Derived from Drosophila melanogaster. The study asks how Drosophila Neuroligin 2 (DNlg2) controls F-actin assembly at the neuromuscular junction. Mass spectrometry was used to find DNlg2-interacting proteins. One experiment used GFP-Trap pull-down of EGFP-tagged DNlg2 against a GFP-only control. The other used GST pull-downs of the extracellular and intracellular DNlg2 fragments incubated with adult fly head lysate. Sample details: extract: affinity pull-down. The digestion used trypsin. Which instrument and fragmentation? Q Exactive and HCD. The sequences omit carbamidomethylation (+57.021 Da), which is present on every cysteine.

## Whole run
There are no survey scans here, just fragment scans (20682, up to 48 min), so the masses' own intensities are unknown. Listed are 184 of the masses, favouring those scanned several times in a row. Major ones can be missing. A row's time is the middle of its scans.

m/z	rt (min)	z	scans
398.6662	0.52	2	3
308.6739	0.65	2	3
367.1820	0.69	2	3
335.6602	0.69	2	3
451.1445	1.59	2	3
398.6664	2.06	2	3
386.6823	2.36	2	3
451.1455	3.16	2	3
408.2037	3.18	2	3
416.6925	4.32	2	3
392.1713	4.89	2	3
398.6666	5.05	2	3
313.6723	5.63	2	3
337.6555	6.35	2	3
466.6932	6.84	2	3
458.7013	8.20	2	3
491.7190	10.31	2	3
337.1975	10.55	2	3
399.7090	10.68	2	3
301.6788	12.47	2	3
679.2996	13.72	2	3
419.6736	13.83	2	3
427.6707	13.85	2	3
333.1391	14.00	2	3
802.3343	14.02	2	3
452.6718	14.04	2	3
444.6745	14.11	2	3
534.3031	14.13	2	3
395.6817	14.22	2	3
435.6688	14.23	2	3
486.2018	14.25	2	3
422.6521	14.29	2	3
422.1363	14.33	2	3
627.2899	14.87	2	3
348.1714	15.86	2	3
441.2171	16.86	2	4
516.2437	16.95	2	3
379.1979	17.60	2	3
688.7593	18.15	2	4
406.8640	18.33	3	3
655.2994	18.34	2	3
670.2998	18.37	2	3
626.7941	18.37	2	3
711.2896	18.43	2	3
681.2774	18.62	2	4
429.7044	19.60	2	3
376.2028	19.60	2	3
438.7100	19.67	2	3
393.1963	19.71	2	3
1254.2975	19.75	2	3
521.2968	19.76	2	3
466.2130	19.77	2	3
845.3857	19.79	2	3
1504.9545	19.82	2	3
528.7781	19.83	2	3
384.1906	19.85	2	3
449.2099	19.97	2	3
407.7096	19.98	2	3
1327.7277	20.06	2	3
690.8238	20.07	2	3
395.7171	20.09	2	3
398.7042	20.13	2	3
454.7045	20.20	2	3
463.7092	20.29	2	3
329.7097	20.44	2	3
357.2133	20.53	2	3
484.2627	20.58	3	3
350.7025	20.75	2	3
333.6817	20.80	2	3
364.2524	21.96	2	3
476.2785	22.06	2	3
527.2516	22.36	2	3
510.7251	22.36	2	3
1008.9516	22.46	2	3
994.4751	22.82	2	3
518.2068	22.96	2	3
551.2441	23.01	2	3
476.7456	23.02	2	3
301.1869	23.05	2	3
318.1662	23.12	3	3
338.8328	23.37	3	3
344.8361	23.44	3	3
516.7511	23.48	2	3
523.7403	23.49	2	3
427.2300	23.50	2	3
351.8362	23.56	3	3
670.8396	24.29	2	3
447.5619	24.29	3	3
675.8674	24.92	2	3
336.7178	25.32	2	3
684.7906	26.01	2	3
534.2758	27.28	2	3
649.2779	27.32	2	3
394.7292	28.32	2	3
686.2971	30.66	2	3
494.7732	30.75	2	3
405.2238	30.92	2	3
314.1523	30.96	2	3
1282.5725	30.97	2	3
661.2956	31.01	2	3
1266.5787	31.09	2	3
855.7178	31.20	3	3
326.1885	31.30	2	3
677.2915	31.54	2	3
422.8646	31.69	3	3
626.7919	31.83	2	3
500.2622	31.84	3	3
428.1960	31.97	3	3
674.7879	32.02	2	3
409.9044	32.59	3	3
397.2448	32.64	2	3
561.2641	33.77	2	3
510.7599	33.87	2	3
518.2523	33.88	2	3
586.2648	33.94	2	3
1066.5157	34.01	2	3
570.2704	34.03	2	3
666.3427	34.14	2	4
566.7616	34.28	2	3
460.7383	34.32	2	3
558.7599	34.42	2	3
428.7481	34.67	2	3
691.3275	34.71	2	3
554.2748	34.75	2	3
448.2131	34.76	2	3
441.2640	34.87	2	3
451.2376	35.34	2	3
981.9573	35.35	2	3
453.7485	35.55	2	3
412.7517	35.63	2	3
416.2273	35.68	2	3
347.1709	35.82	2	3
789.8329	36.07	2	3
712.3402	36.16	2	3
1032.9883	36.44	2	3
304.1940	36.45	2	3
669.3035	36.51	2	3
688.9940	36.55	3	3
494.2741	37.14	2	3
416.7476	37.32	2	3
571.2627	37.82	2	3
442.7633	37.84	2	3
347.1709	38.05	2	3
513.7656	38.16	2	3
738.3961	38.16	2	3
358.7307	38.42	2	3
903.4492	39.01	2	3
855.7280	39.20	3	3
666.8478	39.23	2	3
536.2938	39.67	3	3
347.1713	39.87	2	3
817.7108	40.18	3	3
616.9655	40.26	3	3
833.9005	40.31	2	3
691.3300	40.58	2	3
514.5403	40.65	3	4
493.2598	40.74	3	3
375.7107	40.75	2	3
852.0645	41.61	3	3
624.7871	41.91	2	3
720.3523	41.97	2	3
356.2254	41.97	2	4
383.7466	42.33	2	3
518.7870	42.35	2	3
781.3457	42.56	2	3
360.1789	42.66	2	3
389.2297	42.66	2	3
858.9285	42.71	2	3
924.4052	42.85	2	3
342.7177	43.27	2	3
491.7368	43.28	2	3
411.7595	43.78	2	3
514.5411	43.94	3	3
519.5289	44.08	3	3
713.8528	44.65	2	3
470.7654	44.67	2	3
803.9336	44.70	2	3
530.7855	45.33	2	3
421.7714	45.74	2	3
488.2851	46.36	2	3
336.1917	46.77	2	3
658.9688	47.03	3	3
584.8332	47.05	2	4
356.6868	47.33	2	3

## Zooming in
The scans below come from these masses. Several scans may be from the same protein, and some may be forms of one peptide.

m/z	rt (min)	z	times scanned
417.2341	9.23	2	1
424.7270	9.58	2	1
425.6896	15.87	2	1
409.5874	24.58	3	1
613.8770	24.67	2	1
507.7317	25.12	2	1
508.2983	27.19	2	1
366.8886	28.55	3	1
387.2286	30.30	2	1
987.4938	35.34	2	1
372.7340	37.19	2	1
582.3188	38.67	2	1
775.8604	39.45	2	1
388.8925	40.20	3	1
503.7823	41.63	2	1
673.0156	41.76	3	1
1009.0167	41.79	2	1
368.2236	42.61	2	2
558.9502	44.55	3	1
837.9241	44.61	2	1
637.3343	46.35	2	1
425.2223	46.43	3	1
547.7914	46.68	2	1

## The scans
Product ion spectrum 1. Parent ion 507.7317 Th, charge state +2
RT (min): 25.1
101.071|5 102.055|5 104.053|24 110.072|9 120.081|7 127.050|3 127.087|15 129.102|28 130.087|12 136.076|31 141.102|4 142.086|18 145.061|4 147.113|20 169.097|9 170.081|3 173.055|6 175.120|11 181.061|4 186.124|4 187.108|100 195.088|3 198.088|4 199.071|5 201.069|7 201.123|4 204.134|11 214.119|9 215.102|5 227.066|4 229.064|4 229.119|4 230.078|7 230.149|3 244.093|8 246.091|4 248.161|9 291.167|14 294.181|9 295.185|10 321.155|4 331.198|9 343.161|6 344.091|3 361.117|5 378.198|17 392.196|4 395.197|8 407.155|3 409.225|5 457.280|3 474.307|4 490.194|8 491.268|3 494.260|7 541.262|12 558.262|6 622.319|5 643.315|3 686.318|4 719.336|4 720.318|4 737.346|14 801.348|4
Shortlist:
#1 MNDIYSSGK (confident)
Fragment assignments: immonium M 104.053 | int. SG-H2O 127.050 | y1-H2O 129.102 | y1-NH3 130.087 | immonium Y 136.076 | int. SG 145.061 | y1 147.113 | y2-H2O 186.124 | y2-NH3 187.108 | int. DI-CO 201.123 | y2 204.134 | b2-NH3 229.064 | int. DI 229.119 | int. ND 230.078 | b2 246.091 | y3 291.167 | int. NDI 343.161 | b3-NH3 344.091 | b3 361.117 | y4 378.198 | y5 541.262

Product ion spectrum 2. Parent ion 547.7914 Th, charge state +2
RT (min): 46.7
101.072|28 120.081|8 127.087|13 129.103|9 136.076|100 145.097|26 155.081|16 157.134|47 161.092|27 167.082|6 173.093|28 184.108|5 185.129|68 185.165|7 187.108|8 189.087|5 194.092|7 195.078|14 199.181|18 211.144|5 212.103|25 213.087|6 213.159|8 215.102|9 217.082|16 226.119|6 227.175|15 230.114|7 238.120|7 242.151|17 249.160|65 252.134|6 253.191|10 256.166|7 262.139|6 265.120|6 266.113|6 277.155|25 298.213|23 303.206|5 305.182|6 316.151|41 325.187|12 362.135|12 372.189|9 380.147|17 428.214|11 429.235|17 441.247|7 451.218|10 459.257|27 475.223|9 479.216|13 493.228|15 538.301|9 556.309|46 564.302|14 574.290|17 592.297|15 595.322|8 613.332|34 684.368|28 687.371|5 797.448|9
Shortlist:
#1 LYTDVIQTAA (fairly confident)
Fragment assignments: immonium Q 101.072 | immonium Y 136.076 | y2 161.092 | a2 249.160 | y3 262.139 | b2 277.155 | int. TDV 316.151 | int. YTD-H2O 362.135 | y4-H2O 372.189 | int. YTD 380.147 | int. TDVI 429.235 | b4-H2O 475.223 | int. YTDV 479.216 | b4 493.228 | a5 564.302 | b5-H2O 574.290 | b5 592.297 | b6-H2O 687.371
Probably mixed in: GVLLVGPPGTGK, charge 2, m/z 547.83; its peaks: y3 305.182 | y5 459.257 | y6 556.309 | y7 613.332

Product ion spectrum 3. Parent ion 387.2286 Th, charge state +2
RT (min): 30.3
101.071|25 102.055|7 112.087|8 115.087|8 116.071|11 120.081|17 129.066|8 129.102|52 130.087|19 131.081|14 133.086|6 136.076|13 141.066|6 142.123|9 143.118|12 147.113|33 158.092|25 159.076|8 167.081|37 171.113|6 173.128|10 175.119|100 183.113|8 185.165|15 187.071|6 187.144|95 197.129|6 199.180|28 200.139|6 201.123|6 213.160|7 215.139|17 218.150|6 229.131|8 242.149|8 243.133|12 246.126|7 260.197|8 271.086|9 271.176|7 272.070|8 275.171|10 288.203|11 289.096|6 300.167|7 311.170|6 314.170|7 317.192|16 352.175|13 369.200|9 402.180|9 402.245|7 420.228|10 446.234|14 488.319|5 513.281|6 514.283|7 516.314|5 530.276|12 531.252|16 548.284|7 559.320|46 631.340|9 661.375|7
Shortlist:
#1 TILEAAR (leaning)
Fragment assignments: immonium E 102.055 | immonium R-NH3 112.087 | y1-NH3 158.092 | y1 175.119 | a2 187.144 | b2-H2O 197.129 | b2 215.139 | y2-NH3 229.131 | y3-NH3 300.167 | int. LEA 314.170 | y3 317.192 | y4 446.234 | y5 559.320

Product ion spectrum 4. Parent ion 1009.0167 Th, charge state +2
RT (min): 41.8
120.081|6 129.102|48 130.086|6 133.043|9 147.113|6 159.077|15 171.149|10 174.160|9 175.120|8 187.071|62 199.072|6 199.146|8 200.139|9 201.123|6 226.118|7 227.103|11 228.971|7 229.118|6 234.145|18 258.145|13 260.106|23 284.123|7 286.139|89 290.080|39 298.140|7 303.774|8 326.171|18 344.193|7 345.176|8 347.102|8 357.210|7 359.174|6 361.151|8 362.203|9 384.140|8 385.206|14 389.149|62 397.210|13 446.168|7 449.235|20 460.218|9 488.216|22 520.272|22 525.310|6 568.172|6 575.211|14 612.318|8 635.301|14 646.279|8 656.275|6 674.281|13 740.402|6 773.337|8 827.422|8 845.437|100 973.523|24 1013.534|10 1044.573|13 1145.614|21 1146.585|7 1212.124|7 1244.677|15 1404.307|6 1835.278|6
Shortlist:
#1 GEVVCEVVTAKPLDASQSK (confident)
Fragment assignments: y1-H2O 129.102 | y1-NH3 130.086 | immonium C(cam) 133.043 | y1 147.113 | a2 159.077 | b2 187.071 | int. AK 200.139 | int. VT 201.123 | int. EV 229.118 | y2 234.145 | a3 258.145 | int. VC 260.106 | b3 286.139 | int. CE 290.080 | int. PLD 326.171 | y3-H2O 344.193 | y3-NH3 345.176 | a4 357.210 | int. VVC 359.174 | y3 362.203 | b4 385.206 | int. VCE 389.149 | int. PLDA 397.210 | y4 449.235 | int. EVVC 488.216 | y5 520.272 | y6 635.301 | b6-H2O 656.275 | b6 674.281 | y8-H2O 827.422 | y8 845.437 | y9 973.523 | y10 1044.573 | y11 1145.614 | y12 1244.677

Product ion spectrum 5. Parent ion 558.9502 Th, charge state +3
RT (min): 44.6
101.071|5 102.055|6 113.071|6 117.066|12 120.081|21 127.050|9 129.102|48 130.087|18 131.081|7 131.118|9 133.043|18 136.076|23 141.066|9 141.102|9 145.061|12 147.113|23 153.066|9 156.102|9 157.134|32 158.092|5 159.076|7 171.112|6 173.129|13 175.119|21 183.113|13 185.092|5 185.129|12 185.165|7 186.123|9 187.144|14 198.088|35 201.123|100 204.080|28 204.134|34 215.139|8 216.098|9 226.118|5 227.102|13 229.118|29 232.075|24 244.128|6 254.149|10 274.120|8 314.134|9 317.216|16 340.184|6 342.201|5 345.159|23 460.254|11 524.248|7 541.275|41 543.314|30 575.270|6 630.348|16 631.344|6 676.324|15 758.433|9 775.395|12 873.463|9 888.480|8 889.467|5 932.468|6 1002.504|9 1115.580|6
Shortlist:
#1 GSALCALEDKSPEIGK (confident)
Fragment assignments: immonium E 102.055 | a2 117.066 | b2-H2O 127.050 | y1-H2O 129.102 | y1-NH3 130.087 | immonium C(cam) 133.043 | b2 145.061 | y1 147.113 | y2-H2O 186.123 | b3-H2O 198.088 | y2 204.134 | b3 216.098 | int. SPE 314.134 | y3 317.216 | int. PEI 340.184 | int. ALC 345.159 | y5 543.314 | y6 630.348 | y7 758.433 | y8 873.463 | y9 1002.504 | y10 1115.580

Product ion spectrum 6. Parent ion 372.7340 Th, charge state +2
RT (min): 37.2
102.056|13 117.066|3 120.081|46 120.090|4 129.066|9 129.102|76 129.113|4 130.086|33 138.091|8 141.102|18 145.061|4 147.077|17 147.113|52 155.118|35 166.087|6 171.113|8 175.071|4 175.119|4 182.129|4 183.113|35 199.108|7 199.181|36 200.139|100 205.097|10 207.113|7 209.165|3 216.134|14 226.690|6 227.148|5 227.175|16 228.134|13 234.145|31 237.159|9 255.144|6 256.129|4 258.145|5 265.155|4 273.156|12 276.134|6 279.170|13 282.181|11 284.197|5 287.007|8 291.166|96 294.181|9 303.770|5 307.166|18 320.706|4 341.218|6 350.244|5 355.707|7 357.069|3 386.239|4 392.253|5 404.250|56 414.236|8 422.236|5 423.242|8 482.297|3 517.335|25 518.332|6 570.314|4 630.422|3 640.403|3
Shortlist:
#1 NLLIGSK (confident)
Fragment assignments: int. GS-CO 117.066 | y1-H2O 129.102 | y1-NH3 130.086 | int. GS 145.061 | y1 147.113 | int. IG 171.113 | int. LL-CO 199.181 | a2 200.139 | y2-H2O 216.134 | int. LL 227.175 | b2 228.134 | y2 234.145 | int. IGS 258.145 | y3-H2O 273.156 | int. LIG 284.197 | y3 291.166 | b3 341.218 | y4-H2O 386.239 | y4 404.250 | y5 517.335 | y6 630.422

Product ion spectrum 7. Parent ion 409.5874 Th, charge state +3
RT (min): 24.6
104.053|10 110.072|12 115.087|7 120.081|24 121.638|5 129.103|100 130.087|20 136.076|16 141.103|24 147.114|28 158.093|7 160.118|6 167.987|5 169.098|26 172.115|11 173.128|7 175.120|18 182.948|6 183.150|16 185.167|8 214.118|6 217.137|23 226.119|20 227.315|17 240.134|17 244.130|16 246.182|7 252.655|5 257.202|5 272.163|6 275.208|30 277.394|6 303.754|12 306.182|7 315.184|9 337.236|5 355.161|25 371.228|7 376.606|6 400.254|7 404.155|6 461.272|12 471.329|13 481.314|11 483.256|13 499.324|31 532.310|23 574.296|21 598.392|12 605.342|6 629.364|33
Shortlist:
#1 KTLGVVPAADKK (confident)
Fragment assignments: y1-H2O 129.103 | y1-NH3 130.087 | y1 147.114 | int. PAA 240.134 | int. TLG 272.163 | y2 275.208 | y6-H2O++ 306.182 | y6++ 315.184 | int. PAAD 355.161 | int. TLGV 371.228 | b4 400.254 | y4 461.272 | a5 471.329 | b5-H2O 481.314 | int. PAADK 483.256 | b5 499.324 | y5 532.310 | b6 598.392 | y6 629.364

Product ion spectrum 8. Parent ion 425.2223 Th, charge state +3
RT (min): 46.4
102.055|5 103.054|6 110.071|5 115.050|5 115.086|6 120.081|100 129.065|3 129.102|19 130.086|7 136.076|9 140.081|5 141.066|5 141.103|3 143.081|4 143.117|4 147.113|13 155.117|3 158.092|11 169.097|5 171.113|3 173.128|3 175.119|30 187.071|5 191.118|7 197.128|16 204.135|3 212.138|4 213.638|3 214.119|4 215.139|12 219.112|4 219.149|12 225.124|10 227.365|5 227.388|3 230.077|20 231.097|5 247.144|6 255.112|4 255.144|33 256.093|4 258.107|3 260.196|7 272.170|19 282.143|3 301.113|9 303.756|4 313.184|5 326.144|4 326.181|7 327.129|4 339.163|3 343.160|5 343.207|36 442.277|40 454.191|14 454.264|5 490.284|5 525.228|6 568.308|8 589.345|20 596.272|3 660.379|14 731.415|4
Shortlist:
#1 ELGGDAAAFVAPR (confident)
Fragment assignments: a1 102.055 | int. GG 115.050 | int. AA-CO 115.086 | immonium F 120.081 | int. AP-CO 141.103 | int. AA 143.081 | int. LG-CO 143.117 | y1-NH3 158.092 | int. AP 169.097 | int. LG 171.113 | y1 175.119 | int. DA 187.071 | int. AF-CO 191.118 | int. AAA 214.119 | a2 215.139 | int. AF 219.112 | int. FV-CO 219.149 | b2-H2O 225.124 | int. GGD 230.077 | int. FV 247.144 | y2-NH3 255.144 | int. DAA 258.107 | y2 272.170 | b3-H2O 282.143 | int. GGDA 301.113 | y3-NH3 326.181 | b4-H2O 339.163 | int. LGGD 343.160 | y3 343.207 | y4 442.277 | b5-H2O 454.191 | b6-H2O 525.228 | y5 589.345 | b7-H2O 596.272 | y6 660.379 | y7 731.415

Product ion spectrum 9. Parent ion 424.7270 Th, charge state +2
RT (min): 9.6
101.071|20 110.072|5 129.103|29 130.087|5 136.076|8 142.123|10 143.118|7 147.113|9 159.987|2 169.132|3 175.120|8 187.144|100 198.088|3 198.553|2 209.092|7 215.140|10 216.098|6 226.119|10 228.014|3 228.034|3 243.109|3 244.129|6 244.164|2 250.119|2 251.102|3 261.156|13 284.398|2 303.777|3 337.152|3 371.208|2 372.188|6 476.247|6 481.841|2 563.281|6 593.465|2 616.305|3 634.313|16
Shortlist:
#1 TIASSQNK (confident)
Fragment assignments: immonium Q 101.071 | y1-H2O 129.103 | y1-NH3 130.087 | y1 147.113 | a2 187.144 | int. SQ-H2O 198.088 | b2 215.140 | int. SQ 216.098 | int. QN 243.109 | y2-NH3 244.129 | y2 261.156 | y3-NH3 372.188 | y4 476.247 | y5 563.281 | y6-H2O 616.305 | y6 634.313

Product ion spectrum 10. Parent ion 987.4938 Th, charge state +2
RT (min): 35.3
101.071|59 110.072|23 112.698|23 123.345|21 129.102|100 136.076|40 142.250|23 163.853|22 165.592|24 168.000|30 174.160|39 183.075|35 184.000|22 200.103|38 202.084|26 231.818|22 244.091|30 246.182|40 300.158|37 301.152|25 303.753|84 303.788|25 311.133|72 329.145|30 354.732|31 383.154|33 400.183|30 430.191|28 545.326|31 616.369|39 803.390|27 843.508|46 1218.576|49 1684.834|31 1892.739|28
Shortlist:
#1 EAQSNVATSNEVQAAEVVK (fairly confident)
Fragment assignments: immonium Q 101.071 | y1-H2O 129.102 | b2-H2O 183.075 | y2 246.182 | int. AEV 300.158 | a3 301.152 | b3-H2O 311.133 | b3 329.145 | int. QAAE 400.183 | int. SNEV 430.191 | y5 545.326 | y6 616.369 | y8 843.508

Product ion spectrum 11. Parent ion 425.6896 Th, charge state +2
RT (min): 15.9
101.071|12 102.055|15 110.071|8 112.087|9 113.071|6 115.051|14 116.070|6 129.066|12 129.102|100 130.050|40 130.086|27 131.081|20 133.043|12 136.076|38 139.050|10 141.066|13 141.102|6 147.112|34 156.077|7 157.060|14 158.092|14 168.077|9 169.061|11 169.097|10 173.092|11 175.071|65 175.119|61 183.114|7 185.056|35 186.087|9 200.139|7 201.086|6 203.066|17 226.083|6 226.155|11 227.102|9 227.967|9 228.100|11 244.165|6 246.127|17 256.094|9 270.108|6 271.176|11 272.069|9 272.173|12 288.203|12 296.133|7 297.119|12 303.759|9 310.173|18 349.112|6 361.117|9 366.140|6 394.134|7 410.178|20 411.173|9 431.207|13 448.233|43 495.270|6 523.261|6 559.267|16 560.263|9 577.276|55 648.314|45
Shortlist:
#1 DSAECLR (confident)
Fragment assignments: immonium E 102.055 | immonium R-NH3 112.087 | immonium C(cam) 133.043 | y1-NH3 158.092 | a2 175.071 | y1 175.119 | b2-H2O 185.056 | b2 203.066 | b3-H2O 256.094 | y2-NH3 271.176 | y2 288.203 | int. AEC 361.117 | y3-NH3 431.207 | y3 448.233 | y4-H2O 559.267 | y4 577.276 | y5 648.314

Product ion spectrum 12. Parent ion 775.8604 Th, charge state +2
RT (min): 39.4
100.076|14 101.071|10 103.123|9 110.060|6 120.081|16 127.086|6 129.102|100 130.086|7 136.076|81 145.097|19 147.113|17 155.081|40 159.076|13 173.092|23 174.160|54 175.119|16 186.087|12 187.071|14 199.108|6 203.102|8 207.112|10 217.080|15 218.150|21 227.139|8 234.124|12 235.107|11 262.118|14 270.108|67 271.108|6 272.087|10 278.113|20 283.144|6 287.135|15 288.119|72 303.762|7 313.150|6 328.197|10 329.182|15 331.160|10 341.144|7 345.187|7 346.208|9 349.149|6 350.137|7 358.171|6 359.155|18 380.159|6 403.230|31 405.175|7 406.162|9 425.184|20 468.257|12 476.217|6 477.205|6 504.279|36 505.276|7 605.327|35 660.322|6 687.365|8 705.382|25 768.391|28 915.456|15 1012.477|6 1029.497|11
Shortlist:
#1 ATDAYNFYTTGQAK (confident)
Fragment assignments: immonium Q 101.071 | immonium F 120.081 | y1-H2O 129.102 | y1-NH3 130.086 | immonium Y 136.076 | a2 145.097 | y1 147.113 | b2-H2O 155.081 | int. TG 159.076 | b2 173.092 | int. GQ 186.087 | int. DA 187.071 | int. TT 203.102 | int. AY-CO 207.112 | int. TD 217.080 | y2 218.150 | int. NF-CO 234.124 | int. AY 235.107 | int. NF 262.118 | b3-H2O 270.108 | int. YN 278.113 | int. TGQ 287.135 | b3 288.119 | y3-H2O 328.197 | y3-NH3 329.182 | a4 331.160 | b4-H2O 341.144 | y3 346.208 | int. AYN 349.149 | int. DAY 350.137 | int. TGQA 358.171 | b4 359.155 | y4 403.230 | int. YNF 425.184 | y5 504.279 | y6 605.327 | y7 768.391 | y8 915.456 | y9-NH3 1012.477 | y9 1029.497

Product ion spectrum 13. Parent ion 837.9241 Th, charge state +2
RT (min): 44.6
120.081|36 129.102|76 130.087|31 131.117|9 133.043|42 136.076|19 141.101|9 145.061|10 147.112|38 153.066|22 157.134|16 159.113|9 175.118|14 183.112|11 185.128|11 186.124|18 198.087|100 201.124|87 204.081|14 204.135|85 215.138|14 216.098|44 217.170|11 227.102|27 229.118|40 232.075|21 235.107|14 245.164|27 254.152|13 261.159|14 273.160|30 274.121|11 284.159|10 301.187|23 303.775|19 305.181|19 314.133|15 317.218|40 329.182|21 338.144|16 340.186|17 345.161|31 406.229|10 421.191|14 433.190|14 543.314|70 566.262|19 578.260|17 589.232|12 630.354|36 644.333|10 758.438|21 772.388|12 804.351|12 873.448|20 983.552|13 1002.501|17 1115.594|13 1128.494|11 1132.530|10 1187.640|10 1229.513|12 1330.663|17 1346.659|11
The same neutral mass as scan 5, at another charge and at about the same time. Shared peaks include scan 5's b3, y1, y2, y3, y5, y7, y9 and y10.
Shortlist:
#1 GSALCALEDKSPEIGK (confident)
Fragment assignments: y1-H2O 129.102 | y1-NH3 130.087 | immonium C(cam) 133.043 | b2 145.061 | y1 147.112 | y2-H2O 186.124 | b3-H2O 198.087 | y2 204.135 | b3 216.098 | a4 301.187 | int. SPE 314.133 | y3 317.218 | b4 329.182 | int. PEI 340.186 | int. ALC 345.161 | y5 543.314 | y7 758.438 | y9 1002.501 | y10 1115.594 | b11 1132.530 | y12 1346.659

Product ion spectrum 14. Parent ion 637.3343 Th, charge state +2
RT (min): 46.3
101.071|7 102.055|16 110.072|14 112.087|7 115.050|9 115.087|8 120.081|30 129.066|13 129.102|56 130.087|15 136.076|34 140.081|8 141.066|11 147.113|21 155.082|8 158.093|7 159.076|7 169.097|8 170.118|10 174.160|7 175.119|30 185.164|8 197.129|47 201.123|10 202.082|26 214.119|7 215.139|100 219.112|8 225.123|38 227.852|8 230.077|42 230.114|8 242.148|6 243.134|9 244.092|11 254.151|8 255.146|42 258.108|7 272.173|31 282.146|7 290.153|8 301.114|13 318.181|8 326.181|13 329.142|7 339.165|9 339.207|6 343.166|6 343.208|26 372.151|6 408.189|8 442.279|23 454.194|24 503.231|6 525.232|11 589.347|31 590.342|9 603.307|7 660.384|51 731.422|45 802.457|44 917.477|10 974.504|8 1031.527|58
The same neutral mass as scan 8, in a different charge state and at about the same time. The peaks in common include scan 8's y1, y2, y3, y4, y5, y6 and y7.
Shortlist:
#1 ELGGDAAAFVAPR (fairly confident)
Fragment assignments: a1 102.055 | immonium R-NH3 112.087 | int. GG 115.050 | immonium F 120.081 | y1-NH3 158.093 | int. AP 169.097 | y1 175.119 | int. AAA 214.119 | a2 215.139 | int. AF 219.112 | b2-H2O 225.123 | int. GGD 230.077 | b2 243.134 | int. GDA 244.092 | y2-NH3 255.146 | int. DAA 258.108 | y2 272.173 | b3-H2O 282.146 | int. AAF 290.153 | int. GGDA 301.114 | int. AFV 318.181 | y3-NH3 326.181 | b4-H2O 339.165 | y3 343.208 | y4 442.279 | b5-H2O 454.194 | b6-H2O 525.232 | y5 589.347 | y6 660.384 | y7 731.422 | y8 802.457 | y9 917.477 | y10 974.504 | y11 1031.527

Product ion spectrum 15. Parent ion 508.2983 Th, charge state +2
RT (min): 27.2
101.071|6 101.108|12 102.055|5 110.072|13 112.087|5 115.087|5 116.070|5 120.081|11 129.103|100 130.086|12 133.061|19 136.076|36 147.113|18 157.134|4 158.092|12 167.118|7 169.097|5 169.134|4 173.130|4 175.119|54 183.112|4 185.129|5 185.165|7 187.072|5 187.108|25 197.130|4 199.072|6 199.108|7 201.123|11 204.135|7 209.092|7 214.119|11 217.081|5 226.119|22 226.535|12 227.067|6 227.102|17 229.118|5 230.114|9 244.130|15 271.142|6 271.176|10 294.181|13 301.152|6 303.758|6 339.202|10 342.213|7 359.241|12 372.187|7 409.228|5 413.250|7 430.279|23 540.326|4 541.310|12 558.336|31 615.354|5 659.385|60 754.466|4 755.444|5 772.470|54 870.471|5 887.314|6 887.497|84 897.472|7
Shortlist:
#1 KDLTQAALR (confident)
Fragment assignments: immonium Q 101.071 | a1 101.108 | immonium R-NH3 112.087 | int. AL-CO 157.134 | y1-NH3 158.092 | y1 175.119 | int. AL 185.129 | int. DL-CO 201.123 | b2-H2O 226.119 | b2-NH3 227.102 | int. DL 229.118 | int. TQ 230.114 | b2 244.130 | int. QAA 271.142 | y2-NH3 271.176 | int. TQA 301.152 | b3-H2O 339.202 | y3-NH3 342.213 | y3 359.241 | int. TQAA 372.187 | y4-NH3 413.250 | y4 430.279 | y5-NH3 541.310 | y5 558.336 | y6 659.385 | y7-H2O 754.466 | y7-NH3 755.444 | y7 772.470 | y8-NH3 870.471 | y8 887.497

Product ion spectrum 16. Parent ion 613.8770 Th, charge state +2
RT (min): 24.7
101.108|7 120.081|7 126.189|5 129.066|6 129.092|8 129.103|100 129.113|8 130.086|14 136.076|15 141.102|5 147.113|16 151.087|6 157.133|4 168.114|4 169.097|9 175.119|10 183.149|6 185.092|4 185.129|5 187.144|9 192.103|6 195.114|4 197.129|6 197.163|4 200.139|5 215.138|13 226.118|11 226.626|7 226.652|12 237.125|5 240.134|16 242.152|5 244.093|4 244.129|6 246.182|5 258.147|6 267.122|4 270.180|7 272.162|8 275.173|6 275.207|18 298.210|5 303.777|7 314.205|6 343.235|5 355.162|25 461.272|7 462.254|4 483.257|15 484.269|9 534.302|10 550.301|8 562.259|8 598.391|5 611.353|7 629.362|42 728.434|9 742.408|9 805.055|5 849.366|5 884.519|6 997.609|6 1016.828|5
Same neutral mass as scan 7, in a different charge state and at about the same time. The peaks in common include that scan's b6, y1, y2, y4 and y6.
Shortlist:
#1 KTLGVVPAADKK (confident)
Fragment assignments: a1 101.108 | y1-H2O 129.103 | y1-NH3 130.086 | y1 147.113 | int. PAA 240.134 | int. LGV 270.180 | int. TLG 272.162 | y2 275.207 | b3 343.235 | int. PAAD 355.162 | y4 461.272 | int. PAADK 483.257 | b6 598.391 | y6-H2O 611.353 | y6 629.362 | y7 728.434 | y9 884.519 | y10 997.609

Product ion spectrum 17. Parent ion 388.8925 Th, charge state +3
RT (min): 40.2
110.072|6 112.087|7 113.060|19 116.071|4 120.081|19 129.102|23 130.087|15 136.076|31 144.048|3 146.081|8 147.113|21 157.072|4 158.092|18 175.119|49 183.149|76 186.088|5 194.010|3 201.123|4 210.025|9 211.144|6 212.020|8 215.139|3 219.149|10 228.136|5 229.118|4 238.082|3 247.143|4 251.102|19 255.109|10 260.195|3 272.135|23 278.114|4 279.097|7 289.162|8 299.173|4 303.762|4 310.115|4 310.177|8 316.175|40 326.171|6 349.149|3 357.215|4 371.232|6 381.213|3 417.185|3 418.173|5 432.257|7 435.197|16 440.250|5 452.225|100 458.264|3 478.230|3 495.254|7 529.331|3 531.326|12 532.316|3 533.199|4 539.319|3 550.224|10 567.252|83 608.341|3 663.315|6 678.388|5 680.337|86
Shortlist:
#1 KLDTVINAYK (fairly confident)
Fragment assignments: y1-H2O 129.102 | y1-NH3 130.087 | immonium Y 136.076 | y1 147.113 | y2 310.177 | b3 357.215 | y3 381.213 | b4-H2O 440.250 | b4 458.264 | y4-NH3 478.230 | y4 495.254 | b5-H2O 539.319 | y5 608.341

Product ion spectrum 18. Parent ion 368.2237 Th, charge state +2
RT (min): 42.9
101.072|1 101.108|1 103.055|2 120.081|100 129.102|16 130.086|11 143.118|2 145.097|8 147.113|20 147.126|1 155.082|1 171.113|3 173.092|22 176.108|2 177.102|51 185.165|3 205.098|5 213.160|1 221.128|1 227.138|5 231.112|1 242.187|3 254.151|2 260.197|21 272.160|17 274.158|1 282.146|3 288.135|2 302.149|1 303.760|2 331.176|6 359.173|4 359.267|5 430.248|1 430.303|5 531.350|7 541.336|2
Shortlist:
#1 GFTAVLK (confident)
Fragment assignments: immonium K 101.108 | immonium F 120.081 | y1-H2O 129.102 | y1-NH3 130.086 | int. AV-CO 143.118 | int. TA-CO 145.097 | y1 147.113 | int. TA-H2O 155.082 | int. AV 171.113 | int. TA 173.092 | a2 177.102 | int. VL-CO 185.165 | b2 205.098 | int. VL 213.160 | y2-H2O 242.187 | int. TAV-H2O 254.151 | y2 260.197 | int. TAV 272.160 | b3-H2O 288.135 | b4-H2O 359.173 | y3 359.267 | y4 430.303 | y5 531.350

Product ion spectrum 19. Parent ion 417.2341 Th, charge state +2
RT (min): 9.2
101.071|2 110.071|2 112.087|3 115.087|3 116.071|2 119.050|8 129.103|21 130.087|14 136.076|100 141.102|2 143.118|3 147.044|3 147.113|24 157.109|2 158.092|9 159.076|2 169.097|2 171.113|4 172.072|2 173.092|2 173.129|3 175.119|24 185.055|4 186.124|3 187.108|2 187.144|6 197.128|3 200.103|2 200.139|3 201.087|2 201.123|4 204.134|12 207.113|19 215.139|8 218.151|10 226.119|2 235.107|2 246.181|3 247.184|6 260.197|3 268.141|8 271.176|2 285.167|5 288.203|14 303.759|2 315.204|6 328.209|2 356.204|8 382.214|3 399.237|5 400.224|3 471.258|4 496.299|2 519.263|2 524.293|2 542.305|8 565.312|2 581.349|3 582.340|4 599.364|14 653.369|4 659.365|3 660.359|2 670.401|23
Shortlist:
#1 YAQRPAK (confident)
Fragment assignments: immonium Q 101.071 | immonium R-NH3 112.087 | y1-H2O 129.103 | y1-NH3 130.087 | immonium Y 136.076 | int. PA-CO 141.102 | y1 147.113 | int. PA 169.097 | int. AQ 200.103 | y2-H2O 200.139 | y2-NH3 201.123 | a2 207.113 | y2 218.151 | b2 235.107 | int. QR 285.167 | y3 315.204 | int. AQR 356.204 | b4 519.263 | y5-NH3 582.340 | y5 599.364 | y6-NH3 653.369 | y6 670.401

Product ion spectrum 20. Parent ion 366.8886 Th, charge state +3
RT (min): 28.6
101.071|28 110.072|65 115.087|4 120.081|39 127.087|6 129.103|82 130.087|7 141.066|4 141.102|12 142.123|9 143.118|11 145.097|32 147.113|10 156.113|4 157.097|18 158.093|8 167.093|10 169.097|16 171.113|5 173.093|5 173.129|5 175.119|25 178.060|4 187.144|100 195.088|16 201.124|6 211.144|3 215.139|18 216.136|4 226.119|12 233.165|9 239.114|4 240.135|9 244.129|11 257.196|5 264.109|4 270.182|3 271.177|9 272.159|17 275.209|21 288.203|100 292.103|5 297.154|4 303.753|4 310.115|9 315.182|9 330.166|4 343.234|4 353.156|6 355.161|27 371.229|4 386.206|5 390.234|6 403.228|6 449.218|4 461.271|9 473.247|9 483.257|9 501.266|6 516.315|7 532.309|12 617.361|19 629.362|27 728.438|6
Against scan 16, this peptide measures about 128.10 Da lighter. Recurring here: scan 16's y1, y2, y4 and y6. Moved by the same mass: scan 16's b3 to 215.139 (b2 here).
Shortlist:
#1 TLGVVPAADKK (confident)
Fragment assignments: y1-H2O 129.103 | y1-NH3 130.087 | y1 147.113 | a2 187.144 | b2 215.139 | int. PAA 240.135 | y2-H2O 257.196 | int. LGV 270.182 | b3 272.159 | y2 275.209 | y6++ 315.182 | a4 343.234 | int. PAAD 355.161 | b4 371.229 | int. AADK 386.206 | y3 390.234 | y4 461.271 | int. PAADK 483.257 | y5 532.309 | y6 629.362

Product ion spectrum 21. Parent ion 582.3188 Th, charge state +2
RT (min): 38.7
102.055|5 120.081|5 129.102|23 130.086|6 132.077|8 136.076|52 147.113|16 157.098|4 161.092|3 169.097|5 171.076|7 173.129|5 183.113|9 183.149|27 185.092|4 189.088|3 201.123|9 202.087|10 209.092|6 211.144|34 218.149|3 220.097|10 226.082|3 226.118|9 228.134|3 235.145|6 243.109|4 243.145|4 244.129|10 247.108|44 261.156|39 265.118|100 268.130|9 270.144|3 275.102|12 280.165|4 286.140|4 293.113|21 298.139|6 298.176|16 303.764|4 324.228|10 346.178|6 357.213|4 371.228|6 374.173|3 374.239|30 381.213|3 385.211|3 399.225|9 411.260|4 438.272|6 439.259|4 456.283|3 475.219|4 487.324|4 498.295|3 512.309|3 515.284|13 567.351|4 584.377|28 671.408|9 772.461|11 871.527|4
Shortlist:
#1 EYVTSPIINK (confident)
Fragment assignments: a1 102.055 | y1-H2O 129.102 | y1-NH3 130.086 | immonium Y 136.076 | y1 147.113 | int. SP-CO 157.098 | int. TS-CO 161.092 | int. TS-H2O 171.076 | int. VT-CO 173.129 | int. VT-H2O 183.113 | int. PI-CO 183.149 | int. SP 185.092 | int. TS 189.088 | int. VT 201.123 | int. PI 211.144 | int. IN 228.134 | y2-H2O 243.145 | y2-NH3 244.129 | y2 261.156 | a2 265.118 | int. TSP-H2O 268.130 | b2-H2O 275.102 | int. SPI-H2O 280.165 | int. TSP 286.140 | b2 293.113 | int. SPI 298.176 | int. PII 324.228 | y3-NH3 357.213 | b3-H2O 374.173 | y3 374.239 | int. VTSP 385.211 | int. TSPI 399.225 | int. SPII 411.260 | int. PIIN 438.272 | b4-H2O 475.219 | y4 487.324 | y5-NH3 567.351 | y5 584.377 | y6 671.408 | y7 772.461 | y8 871.527

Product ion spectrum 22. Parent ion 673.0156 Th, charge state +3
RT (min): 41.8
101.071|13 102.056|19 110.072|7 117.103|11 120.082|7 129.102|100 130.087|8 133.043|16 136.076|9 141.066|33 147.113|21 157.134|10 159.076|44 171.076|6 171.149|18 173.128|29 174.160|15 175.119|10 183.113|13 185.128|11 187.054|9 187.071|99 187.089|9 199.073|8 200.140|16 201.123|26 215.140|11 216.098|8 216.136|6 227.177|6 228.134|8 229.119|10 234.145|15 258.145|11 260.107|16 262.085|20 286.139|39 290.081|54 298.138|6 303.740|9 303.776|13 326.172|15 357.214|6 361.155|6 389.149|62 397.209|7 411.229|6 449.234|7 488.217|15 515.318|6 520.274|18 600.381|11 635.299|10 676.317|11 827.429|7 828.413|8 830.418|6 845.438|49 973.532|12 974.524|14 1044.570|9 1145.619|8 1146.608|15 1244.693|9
The same neutral mass as scan 4, at another charge and at about the same time. Recurring here: scan 4's y4, y5, y6, y8, y9, y10, y11 and y12.
Shortlist:
#1 GEVVCEVVTAKPLDASQSK (confident)
Fragment assignments: immonium Q 101.071 | immonium E 102.056 | y1-H2O 129.102 | y1-NH3 130.087 | immonium C(cam) 133.043 | y1 147.113 | a2 159.076 | b2 187.071 | y2-H2O 216.136 | y2 234.145 | a3 258.145 | b3 286.139 | int. PLD 326.172 | int. VCE 389.149 | int. PLDA 397.209 | y4 449.234 | int. EVVC 488.217 | y5 520.274 | y6 635.299 | y8-H2O 827.429 | b16++ 828.413 | y8 845.438 | y9 973.532 | y10 1044.570 | y11 1145.619 | y12 1244.693

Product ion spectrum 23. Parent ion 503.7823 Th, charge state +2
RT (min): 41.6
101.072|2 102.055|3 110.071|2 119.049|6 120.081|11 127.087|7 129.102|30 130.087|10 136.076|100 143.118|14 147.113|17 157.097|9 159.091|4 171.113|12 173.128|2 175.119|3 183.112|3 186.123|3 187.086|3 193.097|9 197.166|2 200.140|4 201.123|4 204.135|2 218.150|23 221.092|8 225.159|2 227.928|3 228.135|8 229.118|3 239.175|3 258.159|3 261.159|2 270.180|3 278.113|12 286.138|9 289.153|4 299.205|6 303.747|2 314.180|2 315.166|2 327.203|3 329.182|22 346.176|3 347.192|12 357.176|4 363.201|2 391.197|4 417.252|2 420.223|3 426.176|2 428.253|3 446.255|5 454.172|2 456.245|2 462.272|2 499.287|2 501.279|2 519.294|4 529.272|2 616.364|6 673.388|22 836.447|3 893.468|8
Shortlist:
#1 LGYGLGVEAK (confident)
Fragment assignments: immonium E 102.055 | y1-H2O 129.102 | y1-NH3 130.087 | immonium Y 136.076 | a2 143.118 | y1 147.113 | int. GV 157.097 | b2 171.113 | int. GY-CO 193.097 | y2-H2O 200.140 | y2-NH3 201.123 | y2 218.150 | int. GY 221.092 | int. GLG 228.135 | int. VE 229.118 | int. LGV 270.180 | int. GYG 278.113 | int. GVE 286.138 | int. GLGV 327.203 | y3-H2O 329.182 | y3 347.192 | int. GVEA 357.176 | a4 363.201 | b4 391.197 | y4-H2O 428.253 | y4 446.255 | y6 616.364 | y7 673.388 | y8 836.447 | y9 893.468

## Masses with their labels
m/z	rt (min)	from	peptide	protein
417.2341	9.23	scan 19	YAQRPAK	RpL28
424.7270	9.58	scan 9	TIASSQNK	Phb2
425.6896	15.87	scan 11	DSAECLR	clu
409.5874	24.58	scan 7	KTLGVVPAADKK	RpL28
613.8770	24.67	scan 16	KTLGVVPAADKK	RpL28
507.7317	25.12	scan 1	MNDIYSSGK	clu
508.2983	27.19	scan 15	KDLTQAALR	RpL28
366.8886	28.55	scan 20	TLGVVPAADKK	RpL28
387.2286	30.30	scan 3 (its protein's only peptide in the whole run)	TILEAAR (uncertain)	GH26015p (Q7K3N4), if the peptide is right (rests on one peptide)
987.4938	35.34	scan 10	EAQSNVATSNEVQAAEVVK	clu
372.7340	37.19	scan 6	NLLIGSK	RpL28
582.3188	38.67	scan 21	EYVTSPIINK	ATPsynO
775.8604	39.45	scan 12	ATDAYNFYTTGQAK	clu
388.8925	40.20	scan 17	KLDTVINAYK	ATPsynO
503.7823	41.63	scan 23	LGYGLGVEAK	RE31024p (C7LAB3)
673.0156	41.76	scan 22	GEVVCEVVTAKPLDASQSK	ATPsynO
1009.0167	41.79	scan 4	GEVVCEVVTAKPLDASQSK	ATPsynO
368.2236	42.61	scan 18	GFTAVLK	RpL28
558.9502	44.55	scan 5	GSALCALEDKSPEIGK	mEFTu1
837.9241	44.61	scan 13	GSALCALEDKSPEIGK	mEFTu1
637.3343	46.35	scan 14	ELGGDAAAFVAPR	clu
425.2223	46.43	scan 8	ELGGDAAAFVAPR	clu
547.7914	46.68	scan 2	LYTDVIQTAA	ATPsynO

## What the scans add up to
- Scans 1, 8, 10, 11, 12 and 14: 5 peptides of Protein clueless (clu, A1ZAB5). These scans cover residues 527-539, 784-802, 1100-1113, 1314-1320 and 1333-1341 of its 1448 residues.
- Scans 2, 4, 17, 21 and 22: 4 peptides of ATP synthase subunit O, mitochondrial (ATPsynO, Q24439). These scans cover residues 72-81, 116-125, 133-151 and 200-209 of its 209 residues.
- Scans 6, 7, 15, 16, 18, 19 and 20: 6 peptides of Large ribosomal subunit protein eL28 (RpL28, Q9VZS5). These scans cover residues 51-69, 73-79, 99-105 and 108-116 of its 144 residues.